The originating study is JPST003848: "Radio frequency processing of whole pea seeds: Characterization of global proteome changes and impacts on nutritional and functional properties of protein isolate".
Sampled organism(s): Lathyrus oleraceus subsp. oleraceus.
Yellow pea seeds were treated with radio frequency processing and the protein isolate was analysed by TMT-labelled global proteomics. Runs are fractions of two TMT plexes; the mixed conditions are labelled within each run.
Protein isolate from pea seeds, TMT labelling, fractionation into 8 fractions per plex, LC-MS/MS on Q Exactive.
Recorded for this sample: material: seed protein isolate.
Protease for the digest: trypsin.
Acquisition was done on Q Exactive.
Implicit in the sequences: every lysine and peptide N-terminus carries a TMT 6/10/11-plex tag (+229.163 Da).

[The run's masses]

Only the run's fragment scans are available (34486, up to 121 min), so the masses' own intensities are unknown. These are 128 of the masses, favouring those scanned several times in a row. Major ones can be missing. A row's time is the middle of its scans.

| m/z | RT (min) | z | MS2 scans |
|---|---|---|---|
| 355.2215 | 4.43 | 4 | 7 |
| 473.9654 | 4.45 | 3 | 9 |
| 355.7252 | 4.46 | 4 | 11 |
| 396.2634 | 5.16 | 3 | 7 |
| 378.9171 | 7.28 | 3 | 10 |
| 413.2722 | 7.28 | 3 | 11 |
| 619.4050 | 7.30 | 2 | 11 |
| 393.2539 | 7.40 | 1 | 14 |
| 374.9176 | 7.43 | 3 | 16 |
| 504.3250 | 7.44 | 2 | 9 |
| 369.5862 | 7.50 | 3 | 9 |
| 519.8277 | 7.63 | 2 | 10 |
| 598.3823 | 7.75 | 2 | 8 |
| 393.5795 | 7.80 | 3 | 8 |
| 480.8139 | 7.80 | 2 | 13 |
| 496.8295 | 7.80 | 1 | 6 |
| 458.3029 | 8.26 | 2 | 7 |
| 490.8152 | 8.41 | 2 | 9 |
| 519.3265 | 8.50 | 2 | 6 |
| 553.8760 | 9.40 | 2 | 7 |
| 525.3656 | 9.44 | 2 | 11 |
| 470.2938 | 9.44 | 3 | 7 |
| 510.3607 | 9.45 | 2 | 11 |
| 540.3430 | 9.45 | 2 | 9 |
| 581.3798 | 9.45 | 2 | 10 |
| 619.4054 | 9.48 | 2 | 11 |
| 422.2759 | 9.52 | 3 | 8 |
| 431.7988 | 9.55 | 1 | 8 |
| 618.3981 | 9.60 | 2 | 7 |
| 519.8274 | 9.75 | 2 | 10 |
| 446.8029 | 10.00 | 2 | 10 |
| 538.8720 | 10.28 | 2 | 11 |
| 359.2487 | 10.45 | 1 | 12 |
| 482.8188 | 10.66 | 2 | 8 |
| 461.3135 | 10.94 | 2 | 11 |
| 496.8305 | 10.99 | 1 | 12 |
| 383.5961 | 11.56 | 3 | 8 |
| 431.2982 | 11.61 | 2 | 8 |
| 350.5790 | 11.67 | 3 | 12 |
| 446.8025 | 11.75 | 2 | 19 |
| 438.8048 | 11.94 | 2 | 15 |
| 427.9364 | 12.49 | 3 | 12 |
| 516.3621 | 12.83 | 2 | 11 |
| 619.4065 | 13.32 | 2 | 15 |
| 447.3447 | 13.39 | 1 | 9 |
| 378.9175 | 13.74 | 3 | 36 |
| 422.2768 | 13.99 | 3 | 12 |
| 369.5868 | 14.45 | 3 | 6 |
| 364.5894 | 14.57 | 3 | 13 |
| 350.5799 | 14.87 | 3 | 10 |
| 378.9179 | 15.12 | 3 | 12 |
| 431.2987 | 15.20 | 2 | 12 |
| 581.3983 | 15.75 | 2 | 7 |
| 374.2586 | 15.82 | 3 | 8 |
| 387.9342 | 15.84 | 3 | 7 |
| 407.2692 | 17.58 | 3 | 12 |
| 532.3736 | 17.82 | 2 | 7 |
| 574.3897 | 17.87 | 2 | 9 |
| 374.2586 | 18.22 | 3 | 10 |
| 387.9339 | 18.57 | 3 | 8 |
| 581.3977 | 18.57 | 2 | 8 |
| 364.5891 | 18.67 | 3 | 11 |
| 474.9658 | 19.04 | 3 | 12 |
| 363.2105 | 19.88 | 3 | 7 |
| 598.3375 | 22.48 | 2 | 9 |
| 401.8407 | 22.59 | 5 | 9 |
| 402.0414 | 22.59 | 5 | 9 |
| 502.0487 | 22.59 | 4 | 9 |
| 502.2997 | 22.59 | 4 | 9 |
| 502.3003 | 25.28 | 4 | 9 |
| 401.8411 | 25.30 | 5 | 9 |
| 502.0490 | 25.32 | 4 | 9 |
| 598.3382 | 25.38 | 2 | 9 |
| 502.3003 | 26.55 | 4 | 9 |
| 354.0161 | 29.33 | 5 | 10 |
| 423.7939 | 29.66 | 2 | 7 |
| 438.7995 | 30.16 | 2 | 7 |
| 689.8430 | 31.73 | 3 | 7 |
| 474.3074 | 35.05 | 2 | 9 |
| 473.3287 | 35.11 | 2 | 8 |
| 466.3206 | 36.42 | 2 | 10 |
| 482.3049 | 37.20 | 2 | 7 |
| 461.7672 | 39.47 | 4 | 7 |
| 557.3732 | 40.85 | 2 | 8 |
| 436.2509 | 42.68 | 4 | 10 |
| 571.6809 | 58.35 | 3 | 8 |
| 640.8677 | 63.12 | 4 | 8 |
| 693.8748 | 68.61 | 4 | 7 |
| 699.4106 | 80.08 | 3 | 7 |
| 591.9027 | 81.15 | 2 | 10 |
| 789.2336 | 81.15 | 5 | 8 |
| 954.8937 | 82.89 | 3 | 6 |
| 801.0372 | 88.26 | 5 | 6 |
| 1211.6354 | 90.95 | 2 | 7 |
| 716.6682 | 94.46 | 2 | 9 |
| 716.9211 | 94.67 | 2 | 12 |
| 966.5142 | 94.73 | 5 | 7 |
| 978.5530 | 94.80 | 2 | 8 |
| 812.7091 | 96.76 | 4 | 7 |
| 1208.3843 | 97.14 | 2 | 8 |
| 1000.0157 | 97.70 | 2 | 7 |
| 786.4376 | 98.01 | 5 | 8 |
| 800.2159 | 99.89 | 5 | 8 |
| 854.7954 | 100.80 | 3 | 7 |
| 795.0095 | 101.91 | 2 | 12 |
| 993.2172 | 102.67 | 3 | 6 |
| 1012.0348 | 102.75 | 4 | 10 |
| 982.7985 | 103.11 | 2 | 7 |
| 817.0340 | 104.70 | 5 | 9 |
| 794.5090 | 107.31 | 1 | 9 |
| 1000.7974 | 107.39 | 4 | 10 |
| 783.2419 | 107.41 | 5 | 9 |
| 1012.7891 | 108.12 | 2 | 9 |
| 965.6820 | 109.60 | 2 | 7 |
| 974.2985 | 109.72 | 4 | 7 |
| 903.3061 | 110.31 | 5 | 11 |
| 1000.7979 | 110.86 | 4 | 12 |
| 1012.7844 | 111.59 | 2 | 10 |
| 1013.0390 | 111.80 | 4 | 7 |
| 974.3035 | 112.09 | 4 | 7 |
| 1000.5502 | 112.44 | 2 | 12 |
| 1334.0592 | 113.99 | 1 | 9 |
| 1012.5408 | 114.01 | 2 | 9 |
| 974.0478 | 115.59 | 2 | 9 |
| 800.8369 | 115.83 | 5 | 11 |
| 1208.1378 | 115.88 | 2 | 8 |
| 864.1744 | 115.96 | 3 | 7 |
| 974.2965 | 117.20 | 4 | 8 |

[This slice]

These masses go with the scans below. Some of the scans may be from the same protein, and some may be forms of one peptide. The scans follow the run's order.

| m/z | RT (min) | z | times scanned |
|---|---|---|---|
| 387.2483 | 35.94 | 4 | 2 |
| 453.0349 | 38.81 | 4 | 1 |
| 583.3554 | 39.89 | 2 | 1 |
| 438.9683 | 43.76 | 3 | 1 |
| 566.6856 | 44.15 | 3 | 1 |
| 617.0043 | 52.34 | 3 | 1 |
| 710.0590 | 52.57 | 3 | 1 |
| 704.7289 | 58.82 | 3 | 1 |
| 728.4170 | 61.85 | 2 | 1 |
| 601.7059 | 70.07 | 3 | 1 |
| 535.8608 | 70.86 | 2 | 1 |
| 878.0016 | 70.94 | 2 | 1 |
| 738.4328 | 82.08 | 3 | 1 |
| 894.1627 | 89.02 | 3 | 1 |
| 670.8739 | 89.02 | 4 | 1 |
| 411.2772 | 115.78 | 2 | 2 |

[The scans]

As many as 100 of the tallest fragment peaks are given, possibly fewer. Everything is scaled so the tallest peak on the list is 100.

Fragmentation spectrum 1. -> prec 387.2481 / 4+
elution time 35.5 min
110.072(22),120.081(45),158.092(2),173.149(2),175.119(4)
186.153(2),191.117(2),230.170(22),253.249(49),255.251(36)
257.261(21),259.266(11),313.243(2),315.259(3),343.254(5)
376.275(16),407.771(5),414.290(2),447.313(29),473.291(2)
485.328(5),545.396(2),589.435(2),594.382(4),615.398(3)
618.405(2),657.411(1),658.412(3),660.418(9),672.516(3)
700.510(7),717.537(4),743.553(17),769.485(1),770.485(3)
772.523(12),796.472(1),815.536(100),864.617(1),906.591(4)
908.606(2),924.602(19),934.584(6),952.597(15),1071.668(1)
Assigned peaks:
y1 +K: 376.275
y2 +A: 447.313
y3 +F: 594.382
b1 +I: 343.254
b2 +K: 700.510
b3 +D: 815.536
b4 +H: 952.597
b4-H2O: 934.584
a1: 315.259
a2: 672.516
a4: 924.602
int KD: 473.291
imm. H: 110.072
imm. F: 120.081
intact tag: 230.170
Top hit: IKDHFAK
Confidence: 99%
Protein: ATP-dependent 6-phosphofructokinase (PFK, A0A9D4WK30)

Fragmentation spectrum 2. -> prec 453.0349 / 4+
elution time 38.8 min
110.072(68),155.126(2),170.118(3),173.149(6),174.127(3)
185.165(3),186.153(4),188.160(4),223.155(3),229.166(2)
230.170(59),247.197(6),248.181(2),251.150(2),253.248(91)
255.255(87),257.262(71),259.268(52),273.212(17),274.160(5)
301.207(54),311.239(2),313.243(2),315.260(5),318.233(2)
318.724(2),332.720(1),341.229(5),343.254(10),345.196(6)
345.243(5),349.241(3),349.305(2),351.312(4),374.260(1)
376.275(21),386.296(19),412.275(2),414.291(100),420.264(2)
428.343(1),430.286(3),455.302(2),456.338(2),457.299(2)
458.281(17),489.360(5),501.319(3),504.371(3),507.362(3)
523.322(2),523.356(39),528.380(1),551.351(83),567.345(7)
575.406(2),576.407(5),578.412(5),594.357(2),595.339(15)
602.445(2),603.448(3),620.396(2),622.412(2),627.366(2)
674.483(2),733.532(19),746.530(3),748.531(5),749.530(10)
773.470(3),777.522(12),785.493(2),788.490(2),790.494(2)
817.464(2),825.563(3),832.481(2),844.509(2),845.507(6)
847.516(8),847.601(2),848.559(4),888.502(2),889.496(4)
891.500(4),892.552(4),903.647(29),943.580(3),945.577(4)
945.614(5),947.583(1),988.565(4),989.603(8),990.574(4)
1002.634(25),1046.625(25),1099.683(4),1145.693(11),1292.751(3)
Assigned peaks: -
Top hit: unknown

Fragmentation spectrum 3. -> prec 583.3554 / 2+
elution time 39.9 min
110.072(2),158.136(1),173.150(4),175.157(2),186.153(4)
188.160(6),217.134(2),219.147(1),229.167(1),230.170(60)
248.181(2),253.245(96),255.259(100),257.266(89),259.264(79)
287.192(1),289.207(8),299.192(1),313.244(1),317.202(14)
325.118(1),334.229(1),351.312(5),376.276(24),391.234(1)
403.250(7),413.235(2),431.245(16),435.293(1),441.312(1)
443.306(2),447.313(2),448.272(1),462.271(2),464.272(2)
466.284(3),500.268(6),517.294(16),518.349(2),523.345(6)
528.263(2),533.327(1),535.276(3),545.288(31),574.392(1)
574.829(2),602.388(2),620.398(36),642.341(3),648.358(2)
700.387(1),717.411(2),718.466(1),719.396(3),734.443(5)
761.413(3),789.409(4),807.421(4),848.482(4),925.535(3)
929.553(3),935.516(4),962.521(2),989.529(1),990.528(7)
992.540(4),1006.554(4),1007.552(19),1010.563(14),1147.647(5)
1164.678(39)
Assigned peaks:
y1 +K: 376.276
y2 +A: 447.313
y3 +A: 518.349
y5 +SL: 718.466
b1 +S: 317.202
b3 +MS: 535.276
b4 +L: 648.358
b5 +A: 719.396
a1: 289.207
intact tag: 230.170
Top hit: SMSLAAK
Confidence: 90%
Protein: Dihydrolipoamide acetyltransferase component of pyruvate dehydrogenase complex (KIW84_040949, A0A9D4X8X3)

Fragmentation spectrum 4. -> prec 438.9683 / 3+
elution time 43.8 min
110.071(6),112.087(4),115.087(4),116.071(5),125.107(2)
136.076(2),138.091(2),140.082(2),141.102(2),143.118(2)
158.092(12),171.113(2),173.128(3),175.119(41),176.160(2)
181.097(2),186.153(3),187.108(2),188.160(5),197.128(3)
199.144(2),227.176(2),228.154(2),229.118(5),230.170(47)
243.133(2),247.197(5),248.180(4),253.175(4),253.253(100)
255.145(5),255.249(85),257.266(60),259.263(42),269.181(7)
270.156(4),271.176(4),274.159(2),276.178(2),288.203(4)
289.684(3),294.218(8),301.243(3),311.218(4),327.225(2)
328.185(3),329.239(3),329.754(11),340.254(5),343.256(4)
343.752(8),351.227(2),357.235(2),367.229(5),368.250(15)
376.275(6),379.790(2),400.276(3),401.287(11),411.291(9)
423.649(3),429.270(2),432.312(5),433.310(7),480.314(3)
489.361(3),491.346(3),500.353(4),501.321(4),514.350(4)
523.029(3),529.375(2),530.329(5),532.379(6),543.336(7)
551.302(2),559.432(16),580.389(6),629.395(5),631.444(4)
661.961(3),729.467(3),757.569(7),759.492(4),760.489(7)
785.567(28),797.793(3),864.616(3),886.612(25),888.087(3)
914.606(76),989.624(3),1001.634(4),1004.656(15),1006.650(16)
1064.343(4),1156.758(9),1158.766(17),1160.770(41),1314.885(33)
Assigned peaks:
y1 +R: 175.119
y2 +L: 288.203
y3 +I: 401.287
y4 +E: 530.329
y5 +V: 629.395
b1(2+) +K: 294.218
b2(2+) +V: 343.752
b3 +V: 785.567
b4 +E: 914.606
b5(2+) +I: 514.350
y1-NH3: 158.092
y2-NH3: 271.176
a1: 559.432
a3: 757.569
a4: 886.612
precursor: 1314.885
int VVE: 328.185
imm. R-NH3: 112.087
intact tag: 230.170
Top hit: KVVEILR
Confidence: 99%
Protein: Monothiol glutaredoxin-S17 (KIW84_072936, A0A9D4VMA8)

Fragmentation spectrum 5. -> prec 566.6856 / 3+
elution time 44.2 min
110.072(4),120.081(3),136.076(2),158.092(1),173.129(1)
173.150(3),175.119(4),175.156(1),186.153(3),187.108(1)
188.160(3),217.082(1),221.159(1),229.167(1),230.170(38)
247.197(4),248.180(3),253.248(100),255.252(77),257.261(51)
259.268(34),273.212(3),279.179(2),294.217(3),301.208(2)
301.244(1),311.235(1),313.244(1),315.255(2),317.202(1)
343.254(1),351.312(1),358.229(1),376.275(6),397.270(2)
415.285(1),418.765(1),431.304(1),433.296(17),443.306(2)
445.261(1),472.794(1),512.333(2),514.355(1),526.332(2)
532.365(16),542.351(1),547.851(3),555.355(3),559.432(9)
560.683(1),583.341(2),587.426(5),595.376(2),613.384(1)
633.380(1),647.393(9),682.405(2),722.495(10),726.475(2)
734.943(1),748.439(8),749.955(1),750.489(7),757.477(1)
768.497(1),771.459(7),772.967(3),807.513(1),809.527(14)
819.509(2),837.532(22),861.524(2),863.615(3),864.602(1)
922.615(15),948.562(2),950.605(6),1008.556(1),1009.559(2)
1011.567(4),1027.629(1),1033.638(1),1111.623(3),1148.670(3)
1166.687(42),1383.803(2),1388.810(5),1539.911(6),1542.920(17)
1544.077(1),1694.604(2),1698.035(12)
Assigned peaks:
y1 +K: 376.275
y2 +G: 433.296
y3 +V: 532.365
y4 +D: 647.393
y5 +T: 748.439
y6 +L: 861.524
y7 +S: 948.562
y8 +Y: 1111.623
b1 +K: 587.426
b1(2+): 294.217
b2 +Y: 750.489
b3 +S: 837.532
b4 +L: 950.605
b5(2+) +T: 526.332
b6 +D: 1166.687
b7(2+) +V: 633.380
y2-H2O: 415.285
y3-H2O: 514.355
b3-H2O: 819.509
b5-H2O: 1033.638
b6-H2O: 1148.670
a1: 559.432
a2: 722.495
a3: 809.527
a4: 922.615
precursor-H2O(3+): 560.683
precursor: 1698.035
imm. Y: 136.076
intact tag: 230.170
Top hit: KYSLTDVGK
Confidence: 99%
Protein: Caffeic acid 3-O-methyltransferase (KIW84_010055, A0A9D4YJV1)

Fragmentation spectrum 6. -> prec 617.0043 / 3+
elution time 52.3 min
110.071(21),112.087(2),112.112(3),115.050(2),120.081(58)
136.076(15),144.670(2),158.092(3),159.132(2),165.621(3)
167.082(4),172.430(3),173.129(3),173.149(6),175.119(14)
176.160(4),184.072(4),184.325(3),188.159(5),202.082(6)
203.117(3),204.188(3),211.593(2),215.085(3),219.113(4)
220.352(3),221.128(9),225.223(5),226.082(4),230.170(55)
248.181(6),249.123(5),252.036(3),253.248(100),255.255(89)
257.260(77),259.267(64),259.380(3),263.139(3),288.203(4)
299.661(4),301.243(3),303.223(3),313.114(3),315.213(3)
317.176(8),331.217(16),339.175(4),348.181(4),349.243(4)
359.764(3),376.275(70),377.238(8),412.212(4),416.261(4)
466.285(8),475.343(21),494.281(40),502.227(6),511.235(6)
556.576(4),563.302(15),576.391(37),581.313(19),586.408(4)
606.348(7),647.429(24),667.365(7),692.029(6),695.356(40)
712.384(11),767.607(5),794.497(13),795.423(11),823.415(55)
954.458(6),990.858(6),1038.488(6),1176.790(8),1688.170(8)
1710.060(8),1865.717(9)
Assigned peaks:
y1 +K: 376.275
y2 +V: 475.343
y3 +T: 576.391
y4 +A: 647.429
y5 +F: 794.497
b1 +T: 331.217
b2 +Y: 494.281
b3 +S: 581.313
b4 +N: 695.356
b5 +Q: 823.415
b6 +M: 954.458
y4-H2O(2+): 315.213
b3-H2O: 563.302
a1: 303.223
a2: 466.285
a4: 667.365
a5: 795.423
imm. F: 120.081
imm. Y: 136.076
intact tag: 230.170
Top hit: TYSNQMTFATVK
Confidence: 99%
Protein: Serine carboxypeptidase-like 12 (KIW84_030905, A0A9D4XQZ2)

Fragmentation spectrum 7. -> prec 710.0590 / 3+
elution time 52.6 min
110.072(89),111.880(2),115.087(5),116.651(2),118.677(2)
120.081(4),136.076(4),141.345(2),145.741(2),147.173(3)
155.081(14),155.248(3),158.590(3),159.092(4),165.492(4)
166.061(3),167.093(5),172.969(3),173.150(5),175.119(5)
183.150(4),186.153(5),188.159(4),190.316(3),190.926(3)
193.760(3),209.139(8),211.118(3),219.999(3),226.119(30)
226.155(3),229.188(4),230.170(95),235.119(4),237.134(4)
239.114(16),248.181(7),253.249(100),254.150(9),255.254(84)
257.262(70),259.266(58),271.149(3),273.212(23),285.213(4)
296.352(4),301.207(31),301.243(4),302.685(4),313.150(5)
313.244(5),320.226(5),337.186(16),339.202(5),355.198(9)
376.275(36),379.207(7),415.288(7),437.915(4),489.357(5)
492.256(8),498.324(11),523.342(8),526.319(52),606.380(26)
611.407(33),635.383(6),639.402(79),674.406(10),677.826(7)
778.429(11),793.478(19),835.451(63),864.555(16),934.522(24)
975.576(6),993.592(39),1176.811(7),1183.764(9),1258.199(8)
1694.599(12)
Assigned peaks:
y1 +K: 376.275
y2 +F: 523.342
b1 +A: 301.207
b3 +PQ: 526.319
b4 +I: 639.402
b6 +PG: 793.478
b8 +VT: 993.592
y3-CH4SO: 606.380
y5-CH4SO: 778.429
y6-CH4SO: 835.451
y7-CH4SO: 934.522
b8-H2O: 975.576
a1: 273.212
a3: 498.324
a4: 611.407
int PGV: 254.150
int PQI: 339.202
int PGVT: 355.198
int PGVTH: 492.256
imm. H: 110.072
imm. F: 120.081
intact tag: 230.170
Top hit: APQIPGVTHVGGDM(ox)FK
Confidence: 90%
Protein: Caffeic acid 3-O-methyltransferase (KIW84_010055, A0A9D4YJV1)

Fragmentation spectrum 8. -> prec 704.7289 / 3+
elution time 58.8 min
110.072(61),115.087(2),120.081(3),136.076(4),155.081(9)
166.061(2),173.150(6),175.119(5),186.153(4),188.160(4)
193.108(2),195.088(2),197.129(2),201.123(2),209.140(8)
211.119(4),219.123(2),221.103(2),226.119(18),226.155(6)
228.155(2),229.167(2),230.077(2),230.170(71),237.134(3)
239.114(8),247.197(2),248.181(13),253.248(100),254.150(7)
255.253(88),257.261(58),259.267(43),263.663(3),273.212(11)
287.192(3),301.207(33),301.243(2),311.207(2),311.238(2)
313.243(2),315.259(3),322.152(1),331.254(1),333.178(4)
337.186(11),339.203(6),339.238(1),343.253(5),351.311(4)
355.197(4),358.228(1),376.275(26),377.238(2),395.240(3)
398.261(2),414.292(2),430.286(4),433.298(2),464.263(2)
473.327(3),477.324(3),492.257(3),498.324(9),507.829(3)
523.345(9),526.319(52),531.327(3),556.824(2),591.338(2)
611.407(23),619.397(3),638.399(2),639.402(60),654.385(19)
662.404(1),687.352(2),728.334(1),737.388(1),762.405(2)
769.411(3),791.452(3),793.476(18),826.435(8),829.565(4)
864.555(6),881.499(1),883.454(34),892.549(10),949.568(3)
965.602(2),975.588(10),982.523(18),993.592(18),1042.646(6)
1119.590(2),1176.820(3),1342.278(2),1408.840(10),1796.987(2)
Against scan 7, this peptide measures about 15.99 Da lighter. The peaks in common include that scan's b1, b3, b4, b6, b8, y1 and y2.
Assigned peaks:
y1 +K: 376.275
y2 +F: 523.345
y3 +M: 654.385
y4 +D: 769.411
y5 +G: 826.435
y6 +G: 883.454
y7 +V: 982.523
y8 +H: 1119.590
y12(2+): 737.388
b1 +A: 301.207
b2 +P: 398.261
b3 +Q: 526.319
b4 +I: 639.402
b6 +PG: 793.476
b7 +V: 892.549
b8 +T: 993.592
b8-H2O: 975.588
b9-H2O(2+): 556.824
a1: 273.212
a3: 498.324
a4: 611.407
a7: 864.555
a8: 965.602
int GGD: 230.077
int PGV: 254.150
int PQI: 339.203
int PGVT: 355.197
int PGVTH: 492.257
imm. H: 110.072
imm. F: 120.081
intact tag: 230.170
Top hit: APQIPGVTHVGGDMFK
Confidence: 99%
Protein: Caffeic acid 3-O-methyltransferase (KIW84_010055, A0A9D4YJV1)

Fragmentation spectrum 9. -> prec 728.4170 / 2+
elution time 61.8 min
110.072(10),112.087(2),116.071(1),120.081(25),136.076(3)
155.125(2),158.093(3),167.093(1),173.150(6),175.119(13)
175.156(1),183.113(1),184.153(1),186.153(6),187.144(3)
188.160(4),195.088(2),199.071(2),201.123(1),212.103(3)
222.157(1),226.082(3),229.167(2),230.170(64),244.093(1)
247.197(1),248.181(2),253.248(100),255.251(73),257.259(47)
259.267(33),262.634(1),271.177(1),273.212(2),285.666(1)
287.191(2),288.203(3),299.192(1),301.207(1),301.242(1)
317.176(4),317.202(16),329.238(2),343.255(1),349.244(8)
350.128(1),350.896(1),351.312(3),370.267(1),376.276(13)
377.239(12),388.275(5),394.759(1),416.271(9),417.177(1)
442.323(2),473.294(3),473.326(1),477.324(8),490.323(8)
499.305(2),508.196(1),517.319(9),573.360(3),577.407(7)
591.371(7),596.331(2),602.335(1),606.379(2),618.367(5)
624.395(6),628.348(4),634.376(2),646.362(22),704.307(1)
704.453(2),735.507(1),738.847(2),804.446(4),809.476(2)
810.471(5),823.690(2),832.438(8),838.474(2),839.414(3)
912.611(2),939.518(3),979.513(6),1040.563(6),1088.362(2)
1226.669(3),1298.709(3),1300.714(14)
Assigned peaks:
y1 +K: 376.276
y2 +T: 477.324
y3 +F: 624.395
y4 +W: 810.471
y5 +E: 939.518
y6 +T: 1040.563
b1 +S: 317.202
b2 +V: 416.271
b3 +T: 517.319
b4 +E: 646.362
b5 +W: 832.438
b6 +F: 979.513
y3-H2O: 606.379
b3-H2O: 499.305
b4-H2O: 628.348
a2: 388.275
a4: 618.367
a5: 804.446
int TEW: 417.177
imm. F: 120.081
intact tag: 230.170
Top hit: SVTEWFTK
Confidence: 99%
Protein: Signal peptidase complex subunit 2 (KIW84_021167, A0A9D5B9L4)

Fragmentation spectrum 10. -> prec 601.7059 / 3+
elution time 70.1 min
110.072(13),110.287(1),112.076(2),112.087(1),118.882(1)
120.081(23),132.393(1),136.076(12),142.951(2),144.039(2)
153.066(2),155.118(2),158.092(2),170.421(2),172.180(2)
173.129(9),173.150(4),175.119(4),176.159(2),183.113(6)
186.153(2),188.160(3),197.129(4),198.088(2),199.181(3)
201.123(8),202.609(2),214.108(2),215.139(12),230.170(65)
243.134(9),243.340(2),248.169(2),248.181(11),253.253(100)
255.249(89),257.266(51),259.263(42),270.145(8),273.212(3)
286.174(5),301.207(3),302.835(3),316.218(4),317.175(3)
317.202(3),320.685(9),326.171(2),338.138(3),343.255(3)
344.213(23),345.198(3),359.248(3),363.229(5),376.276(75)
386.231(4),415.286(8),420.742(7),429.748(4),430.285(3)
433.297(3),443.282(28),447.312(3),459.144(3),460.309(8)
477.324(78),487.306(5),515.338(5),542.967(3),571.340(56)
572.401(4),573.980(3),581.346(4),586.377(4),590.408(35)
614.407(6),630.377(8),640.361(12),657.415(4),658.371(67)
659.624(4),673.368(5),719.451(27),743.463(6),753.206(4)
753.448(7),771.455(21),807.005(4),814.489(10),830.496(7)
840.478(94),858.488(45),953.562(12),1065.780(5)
Assigned peaks:
y1 +K: 376.276
y2 +T: 477.324
y3 +I: 590.408
y4 +E: 719.451
y11(3+): 487.306
b1 +N: 344.213
b2 +V: 443.282
b3 +Q: 571.340
b4 +S: 658.371
b5 +L: 771.455
b6 +S: 858.488
y1-NH3: 359.248
y3-H2O: 572.401
b4-H2O: 640.361
b5-H2O: 753.448
b6-H2O: 840.478
b7-H2O: 953.562
a1: 316.218
a2: 415.286
a4: 630.377
a5: 743.463
a6: 830.496
int SL-CO: 173.129
int SL-H2O: 183.113
int IT-H2O: 197.129
int SL: 201.123
int IT: 215.139
int LE: 243.134
intact tag: 230.170
Top hit: NVQSLSILEITK
Confidence: 99%
Protein: Dihydrolipoamide acetyltransferase component of pyruvate dehydrogenase complex (KIW84_040949, A0A9D4X8X3)

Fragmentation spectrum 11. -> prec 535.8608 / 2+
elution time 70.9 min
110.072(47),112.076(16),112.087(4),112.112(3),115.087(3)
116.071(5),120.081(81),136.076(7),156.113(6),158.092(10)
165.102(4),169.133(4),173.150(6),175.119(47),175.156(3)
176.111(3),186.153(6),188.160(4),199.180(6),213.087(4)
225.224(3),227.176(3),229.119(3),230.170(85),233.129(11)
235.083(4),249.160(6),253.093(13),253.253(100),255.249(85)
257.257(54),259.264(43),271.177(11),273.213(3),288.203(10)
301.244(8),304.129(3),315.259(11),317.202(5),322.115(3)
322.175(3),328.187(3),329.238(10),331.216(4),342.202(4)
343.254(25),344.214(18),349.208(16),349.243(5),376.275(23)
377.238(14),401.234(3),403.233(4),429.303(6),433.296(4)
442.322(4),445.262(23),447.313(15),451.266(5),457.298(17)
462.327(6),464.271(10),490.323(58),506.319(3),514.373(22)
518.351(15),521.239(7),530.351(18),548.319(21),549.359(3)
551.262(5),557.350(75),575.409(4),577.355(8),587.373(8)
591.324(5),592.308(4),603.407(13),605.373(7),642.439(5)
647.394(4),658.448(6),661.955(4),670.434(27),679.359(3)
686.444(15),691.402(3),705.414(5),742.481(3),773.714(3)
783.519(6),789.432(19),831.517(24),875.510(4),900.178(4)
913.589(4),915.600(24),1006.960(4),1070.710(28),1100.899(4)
Assigned peaks:
y1 +R: 175.119
y2 +L: 288.203
y4 +II: 514.373
y6 +LD: 742.481
b1 +V: 329.238
b2 +L: 442.322
b3 +D: 557.350
b4 +I: 670.434
b5 +I: 783.519
y1-NH3: 158.092
y2-NH3: 271.177
a1: 301.244
a4: 642.439
precursor: 1070.710
imm. R-NH3: 112.087
intact tag: 230.170
Top hit: VLDIILR
Confidence: 30%
Also possible: VLDILLR - 30%; VLDLLIR - 30%
Mass alone cannot separate the I and L versions.
Protein: Protein MOR1 (KIW84_064908, A0A9D4WD20)

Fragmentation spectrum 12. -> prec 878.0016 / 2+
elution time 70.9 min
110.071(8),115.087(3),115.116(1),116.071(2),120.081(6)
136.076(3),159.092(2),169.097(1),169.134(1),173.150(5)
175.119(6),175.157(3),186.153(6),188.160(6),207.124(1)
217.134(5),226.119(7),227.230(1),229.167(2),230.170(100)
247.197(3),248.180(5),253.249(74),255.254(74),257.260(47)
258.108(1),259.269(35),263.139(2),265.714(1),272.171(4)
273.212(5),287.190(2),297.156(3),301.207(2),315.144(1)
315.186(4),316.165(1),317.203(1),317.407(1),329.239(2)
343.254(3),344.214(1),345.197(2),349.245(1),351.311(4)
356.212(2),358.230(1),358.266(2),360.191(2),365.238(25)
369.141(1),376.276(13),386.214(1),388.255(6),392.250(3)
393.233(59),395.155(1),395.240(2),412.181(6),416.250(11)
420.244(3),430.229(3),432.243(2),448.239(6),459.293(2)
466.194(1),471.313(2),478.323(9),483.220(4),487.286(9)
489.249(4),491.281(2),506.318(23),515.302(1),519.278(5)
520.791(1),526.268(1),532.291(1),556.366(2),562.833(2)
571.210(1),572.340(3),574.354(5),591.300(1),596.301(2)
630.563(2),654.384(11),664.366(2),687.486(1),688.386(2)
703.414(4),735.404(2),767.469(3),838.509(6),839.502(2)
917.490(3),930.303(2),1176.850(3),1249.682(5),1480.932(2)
Assigned peaks:
y1 +K: 376.276
y3 +FM: 654.384
y4 +I: 767.469
y5 +A: 838.509
y9: 1249.682
b1 +Y: 393.233
b2 +I: 506.318
b6: 917.490
y1-H2O: 358.266
a1: 365.238
a2: 478.323
int ADA: 258.108
int PQA: 297.156
int PQAD: 412.181
int PQADA: 483.220
int PQADAI: 596.301
imm. F: 120.081
imm. Y: 136.076
intact tag: 230.170
Top hit: YIPQADAIFMK
Confidence: 98%
Protein: Caffeic acid 3-O-methyltransferase (KIW84_010055, A0A9D4YJV1)

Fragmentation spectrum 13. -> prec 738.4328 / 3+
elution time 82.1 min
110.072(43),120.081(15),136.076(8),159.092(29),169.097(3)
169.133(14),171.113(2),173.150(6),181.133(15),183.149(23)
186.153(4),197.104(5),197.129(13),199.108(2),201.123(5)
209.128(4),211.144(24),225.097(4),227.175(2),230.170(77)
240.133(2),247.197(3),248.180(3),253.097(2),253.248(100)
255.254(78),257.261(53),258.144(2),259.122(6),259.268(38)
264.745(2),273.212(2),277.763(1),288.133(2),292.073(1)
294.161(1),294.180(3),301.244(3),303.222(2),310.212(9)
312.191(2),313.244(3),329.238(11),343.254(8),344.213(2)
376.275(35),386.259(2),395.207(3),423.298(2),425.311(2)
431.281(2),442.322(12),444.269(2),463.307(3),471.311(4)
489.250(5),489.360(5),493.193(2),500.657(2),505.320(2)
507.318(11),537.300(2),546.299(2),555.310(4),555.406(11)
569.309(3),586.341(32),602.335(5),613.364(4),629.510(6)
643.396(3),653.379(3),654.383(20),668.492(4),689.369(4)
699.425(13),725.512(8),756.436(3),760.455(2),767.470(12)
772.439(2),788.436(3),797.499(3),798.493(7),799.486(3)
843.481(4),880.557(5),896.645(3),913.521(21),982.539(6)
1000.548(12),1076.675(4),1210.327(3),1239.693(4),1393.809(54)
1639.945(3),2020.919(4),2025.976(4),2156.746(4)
Assigned peaks:
y1 +K: 376.275
y2 +M: 507.318
y3 +F: 654.383
y4 +L: 767.470
y5 +L: 880.557
y7 +PV: 1076.675
b1 +L: 343.254
b2 +Q: 471.311
b3 +D: 586.341
b4 +L: 699.425
b5 +V: 798.493
b6 +D: 913.521
b7 +S: 1000.548
b8(2+) +H: 569.309
b7-H2O: 982.539
int PVL: 310.212
int PVLL: 423.298
imm. H: 110.072
imm. F: 120.081
intact tag: 230.170
Top hit: LQDLVDSHPVLLFMK
Confidence: 99%
Protein: Monothiol glutaredoxin-S17 (KIW84_072936, A0A9D4VMA8)

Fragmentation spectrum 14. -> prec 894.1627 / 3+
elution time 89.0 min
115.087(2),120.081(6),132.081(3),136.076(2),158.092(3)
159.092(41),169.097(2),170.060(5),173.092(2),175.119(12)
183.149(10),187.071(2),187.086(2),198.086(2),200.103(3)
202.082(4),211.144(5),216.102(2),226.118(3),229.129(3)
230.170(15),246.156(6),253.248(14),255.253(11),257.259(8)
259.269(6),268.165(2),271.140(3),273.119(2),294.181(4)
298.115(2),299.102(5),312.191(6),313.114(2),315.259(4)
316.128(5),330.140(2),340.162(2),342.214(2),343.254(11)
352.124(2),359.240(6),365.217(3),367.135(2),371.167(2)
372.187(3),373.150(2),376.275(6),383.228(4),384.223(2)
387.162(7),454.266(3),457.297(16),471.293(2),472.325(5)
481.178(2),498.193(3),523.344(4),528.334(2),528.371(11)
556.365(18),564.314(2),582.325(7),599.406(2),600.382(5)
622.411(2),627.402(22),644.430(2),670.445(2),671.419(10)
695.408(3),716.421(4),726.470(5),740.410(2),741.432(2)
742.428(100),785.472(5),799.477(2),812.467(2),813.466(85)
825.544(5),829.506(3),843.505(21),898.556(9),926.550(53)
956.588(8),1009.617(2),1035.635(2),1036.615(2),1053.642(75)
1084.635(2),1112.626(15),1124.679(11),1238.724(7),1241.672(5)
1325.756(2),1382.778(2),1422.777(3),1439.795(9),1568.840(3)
Assigned peaks:
y1 +R: 175.119
y2 +A: 246.156
y3 +L: 359.240
y4 +I: 472.325
y5 +Q: 600.382
y6 +A: 671.419
y8 +TA: 843.505
y9 +L: 956.588
y10 +P: 1053.642
y11 +A: 1124.679
y12 +N: 1238.724
y13 +S: 1325.756
y14 +G: 1382.778
y15 +G: 1439.795
y16 +E: 1568.840
b1 +L: 343.254
b2 +N: 457.297
b3 +V: 556.365
b4 +A: 627.402
b5 +D: 742.428
b6 +A: 813.466
b7 +I: 926.550
b8 +W: 1112.626
b9 +E: 1241.672
y1-NH3: 158.092
y2-NH3: 229.129
y3-NH3: 342.214
y10-H2O: 1035.635
y10-NH3: 1036.615
y15-NH3: 1422.777
a1: 315.259
a3: 528.371
a4: 599.406
a6: 785.472
a7: 898.556
a8: 1084.635
int AP: 169.097
int TA: 173.092
int PL-CO: 183.149
int AD: 187.071
int AQ: 200.103
int SN: 202.082
int PL: 211.144
int AAQ: 271.140
int SNA: 273.119
int PLT-H2O: 294.181
int PLT: 312.191
int WE: 316.128
int GSNA: 330.140
int TAAQ: 372.187
int WEG: 373.150
int APLT: 383.228
int AAQI: 384.223
int PLTAA: 454.266
int PLTAAQ: 582.325
imm. W: 159.092
intact tag: 230.170
Top hit: LNVADAIWEGGSNAPLTAAQILAR
Confidence: 99%
Protein: Caffeic acid 3-O-methyltransferase (KIW84_010055, A0A9D4YJV1)

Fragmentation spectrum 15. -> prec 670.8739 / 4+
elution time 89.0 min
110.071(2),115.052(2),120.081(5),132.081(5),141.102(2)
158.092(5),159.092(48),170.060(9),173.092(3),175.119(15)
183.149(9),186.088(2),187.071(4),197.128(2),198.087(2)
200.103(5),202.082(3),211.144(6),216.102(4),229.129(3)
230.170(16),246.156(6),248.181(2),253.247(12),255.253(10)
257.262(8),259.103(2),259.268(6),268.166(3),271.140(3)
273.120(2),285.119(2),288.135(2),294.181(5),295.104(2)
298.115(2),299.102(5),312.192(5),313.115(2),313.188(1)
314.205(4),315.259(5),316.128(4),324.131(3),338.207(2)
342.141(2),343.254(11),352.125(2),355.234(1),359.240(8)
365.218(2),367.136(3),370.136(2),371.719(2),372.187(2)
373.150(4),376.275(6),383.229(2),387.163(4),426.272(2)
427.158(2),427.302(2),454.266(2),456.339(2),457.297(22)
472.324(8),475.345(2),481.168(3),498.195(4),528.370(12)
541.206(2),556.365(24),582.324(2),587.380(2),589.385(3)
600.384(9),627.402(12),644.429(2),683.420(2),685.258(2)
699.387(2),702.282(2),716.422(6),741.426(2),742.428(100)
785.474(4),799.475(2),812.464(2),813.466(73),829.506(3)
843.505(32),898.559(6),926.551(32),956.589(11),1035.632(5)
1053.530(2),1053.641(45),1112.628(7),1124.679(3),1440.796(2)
Same neutral mass as scan 14, in a different charge state and at about the same time. Recurring here: that scan's y2, y3, y4, y5, y8, y9, y10 and y11.
Assigned peaks:
y1 +R: 175.119
y2 +A: 246.156
y3 +L: 359.240
y4 +I: 472.324
y5 +Q: 600.384
y8 +TAA: 843.505
y9 +L: 956.589
y10 +P: 1053.641
y11 +A: 1124.679
b1 +L: 343.254
b2 +N: 457.297
b3 +V: 556.365
b4 +A: 627.402
b5 +D: 742.428
b6 +A: 813.466
b7 +I: 926.551
b8 +W: 1112.628
y1-NH3: 158.092
y2-NH3: 229.129
y10-H2O: 1035.632
a1: 315.259
a3: 528.370
a6: 785.474
a7: 898.559
int GG: 115.052
int TA: 173.092
int PL-CO: 183.149
int NA: 186.088
int AD: 187.071
int AQ: 200.103
int SN: 202.082
int PL: 211.144
int GSN: 259.103
int AAQ: 271.140
int SNA: 273.120
int WE-CO: 288.135
int PLT-H2O: 294.181
int PLT: 312.192
int AQI: 313.188
int WE: 316.128
int QIL: 355.234
int TAAQ: 372.187
int WEG: 373.150
int APLT: 383.229
int AQIL: 426.272
int PLTAA: 454.266
int PLTAAQ: 582.324
imm. W: 159.092
intact tag: 230.170
Top hit: LNVADAIWEGGSNAPLTAAQILAR
Confidence: 99%
Protein: Caffeic acid 3-O-methyltransferase (KIW84_010055, A0A9D4YJV1)

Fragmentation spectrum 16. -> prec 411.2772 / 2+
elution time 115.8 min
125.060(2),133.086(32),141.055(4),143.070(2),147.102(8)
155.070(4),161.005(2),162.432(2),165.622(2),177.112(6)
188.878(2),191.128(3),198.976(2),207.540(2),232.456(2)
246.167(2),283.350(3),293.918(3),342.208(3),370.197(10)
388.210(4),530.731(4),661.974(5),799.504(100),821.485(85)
Assigned peaks: -
Top hit: not identified

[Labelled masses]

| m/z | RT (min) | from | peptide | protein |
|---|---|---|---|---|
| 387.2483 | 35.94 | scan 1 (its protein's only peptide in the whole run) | IKDHFAK | PFK (rests on one peptide) |
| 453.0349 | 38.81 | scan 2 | not assigned | - |
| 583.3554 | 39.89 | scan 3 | SMSLAAK | Dihydrolipoamide acetyltransferase component of pyruvate dehydrogenase complex (A0A9D4X8X3) |
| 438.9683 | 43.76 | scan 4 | KVVEILR | Monothiol glutaredoxin-S17 (A0A9D4VMA8) |
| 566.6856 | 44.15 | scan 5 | KYSLTDVGK | Caffeic acid 3-O-methyltransferase (A0A9D4YJV1) |
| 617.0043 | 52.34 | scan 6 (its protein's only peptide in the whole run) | TYSNQMTFATVK | Serine carboxypeptidase-like 12 (A0A9D4XQZ2) (rests on one peptide) |
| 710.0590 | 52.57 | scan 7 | APQIPGVTHVGGDM(ox)FK | Caffeic acid 3-O-methyltransferase (A0A9D4YJV1) |
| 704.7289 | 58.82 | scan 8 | APQIPGVTHVGGDMFK | Caffeic acid 3-O-methyltransferase (A0A9D4YJV1) |
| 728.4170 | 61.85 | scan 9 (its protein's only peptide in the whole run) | SVTEWFTK | Signal peptidase complex subunit 2 (A0A9D5B9L4) (rests on one peptide) |
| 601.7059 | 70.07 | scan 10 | NVQSLSILEITK | Dihydrolipoamide acetyltransferase component of pyruvate dehydrogenase complex (A0A9D4X8X3) |
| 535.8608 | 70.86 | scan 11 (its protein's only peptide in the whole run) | VLDIILR (I or L uncertain) | Protein MOR1 (A0A9D4WD20) (rests on one peptide) |
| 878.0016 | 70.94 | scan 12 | YIPQADAIFMK | Caffeic acid 3-O-methyltransferase (A0A9D4YJV1) |
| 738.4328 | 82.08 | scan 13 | LQDLVDSHPVLLFMK | Monothiol glutaredoxin-S17 (A0A9D4VMA8) |
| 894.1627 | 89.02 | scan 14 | LNVADAIWEGGSNAPLTAAQILAR | Caffeic acid 3-O-methyltransferase (A0A9D4YJV1) |
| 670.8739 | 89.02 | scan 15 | LNVADAIWEGGSNAPLTAAQILAR | Caffeic acid 3-O-methyltransferase (A0A9D4YJV1) |
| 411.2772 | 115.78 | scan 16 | not assigned | - |

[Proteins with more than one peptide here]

- Scans 3 and 10: 2 peptides of Dihydrolipoamide acetyltransferase component of pyruvate dehydrogenase complex (KIW84_040949, A0A9D4X8X3). These scans cover residues 307-313 and 402-413 of its 523 residues.
- Scans 4 and 13: 2 peptides of Monothiol glutaredoxin-S17 (KIW84_072936, A0A9D4VMA8). These scans cover residues 160-174 and 316-322 of its 490 residues.
- Scans 5, 7, 8, 12, 14 and 15: 4 peptides of Caffeic acid 3-O-methyltransferase (KIW84_010055, A0A9D4YJV1). These scans cover residues 34-57, 92-100 and 228-254 of its 353 residues.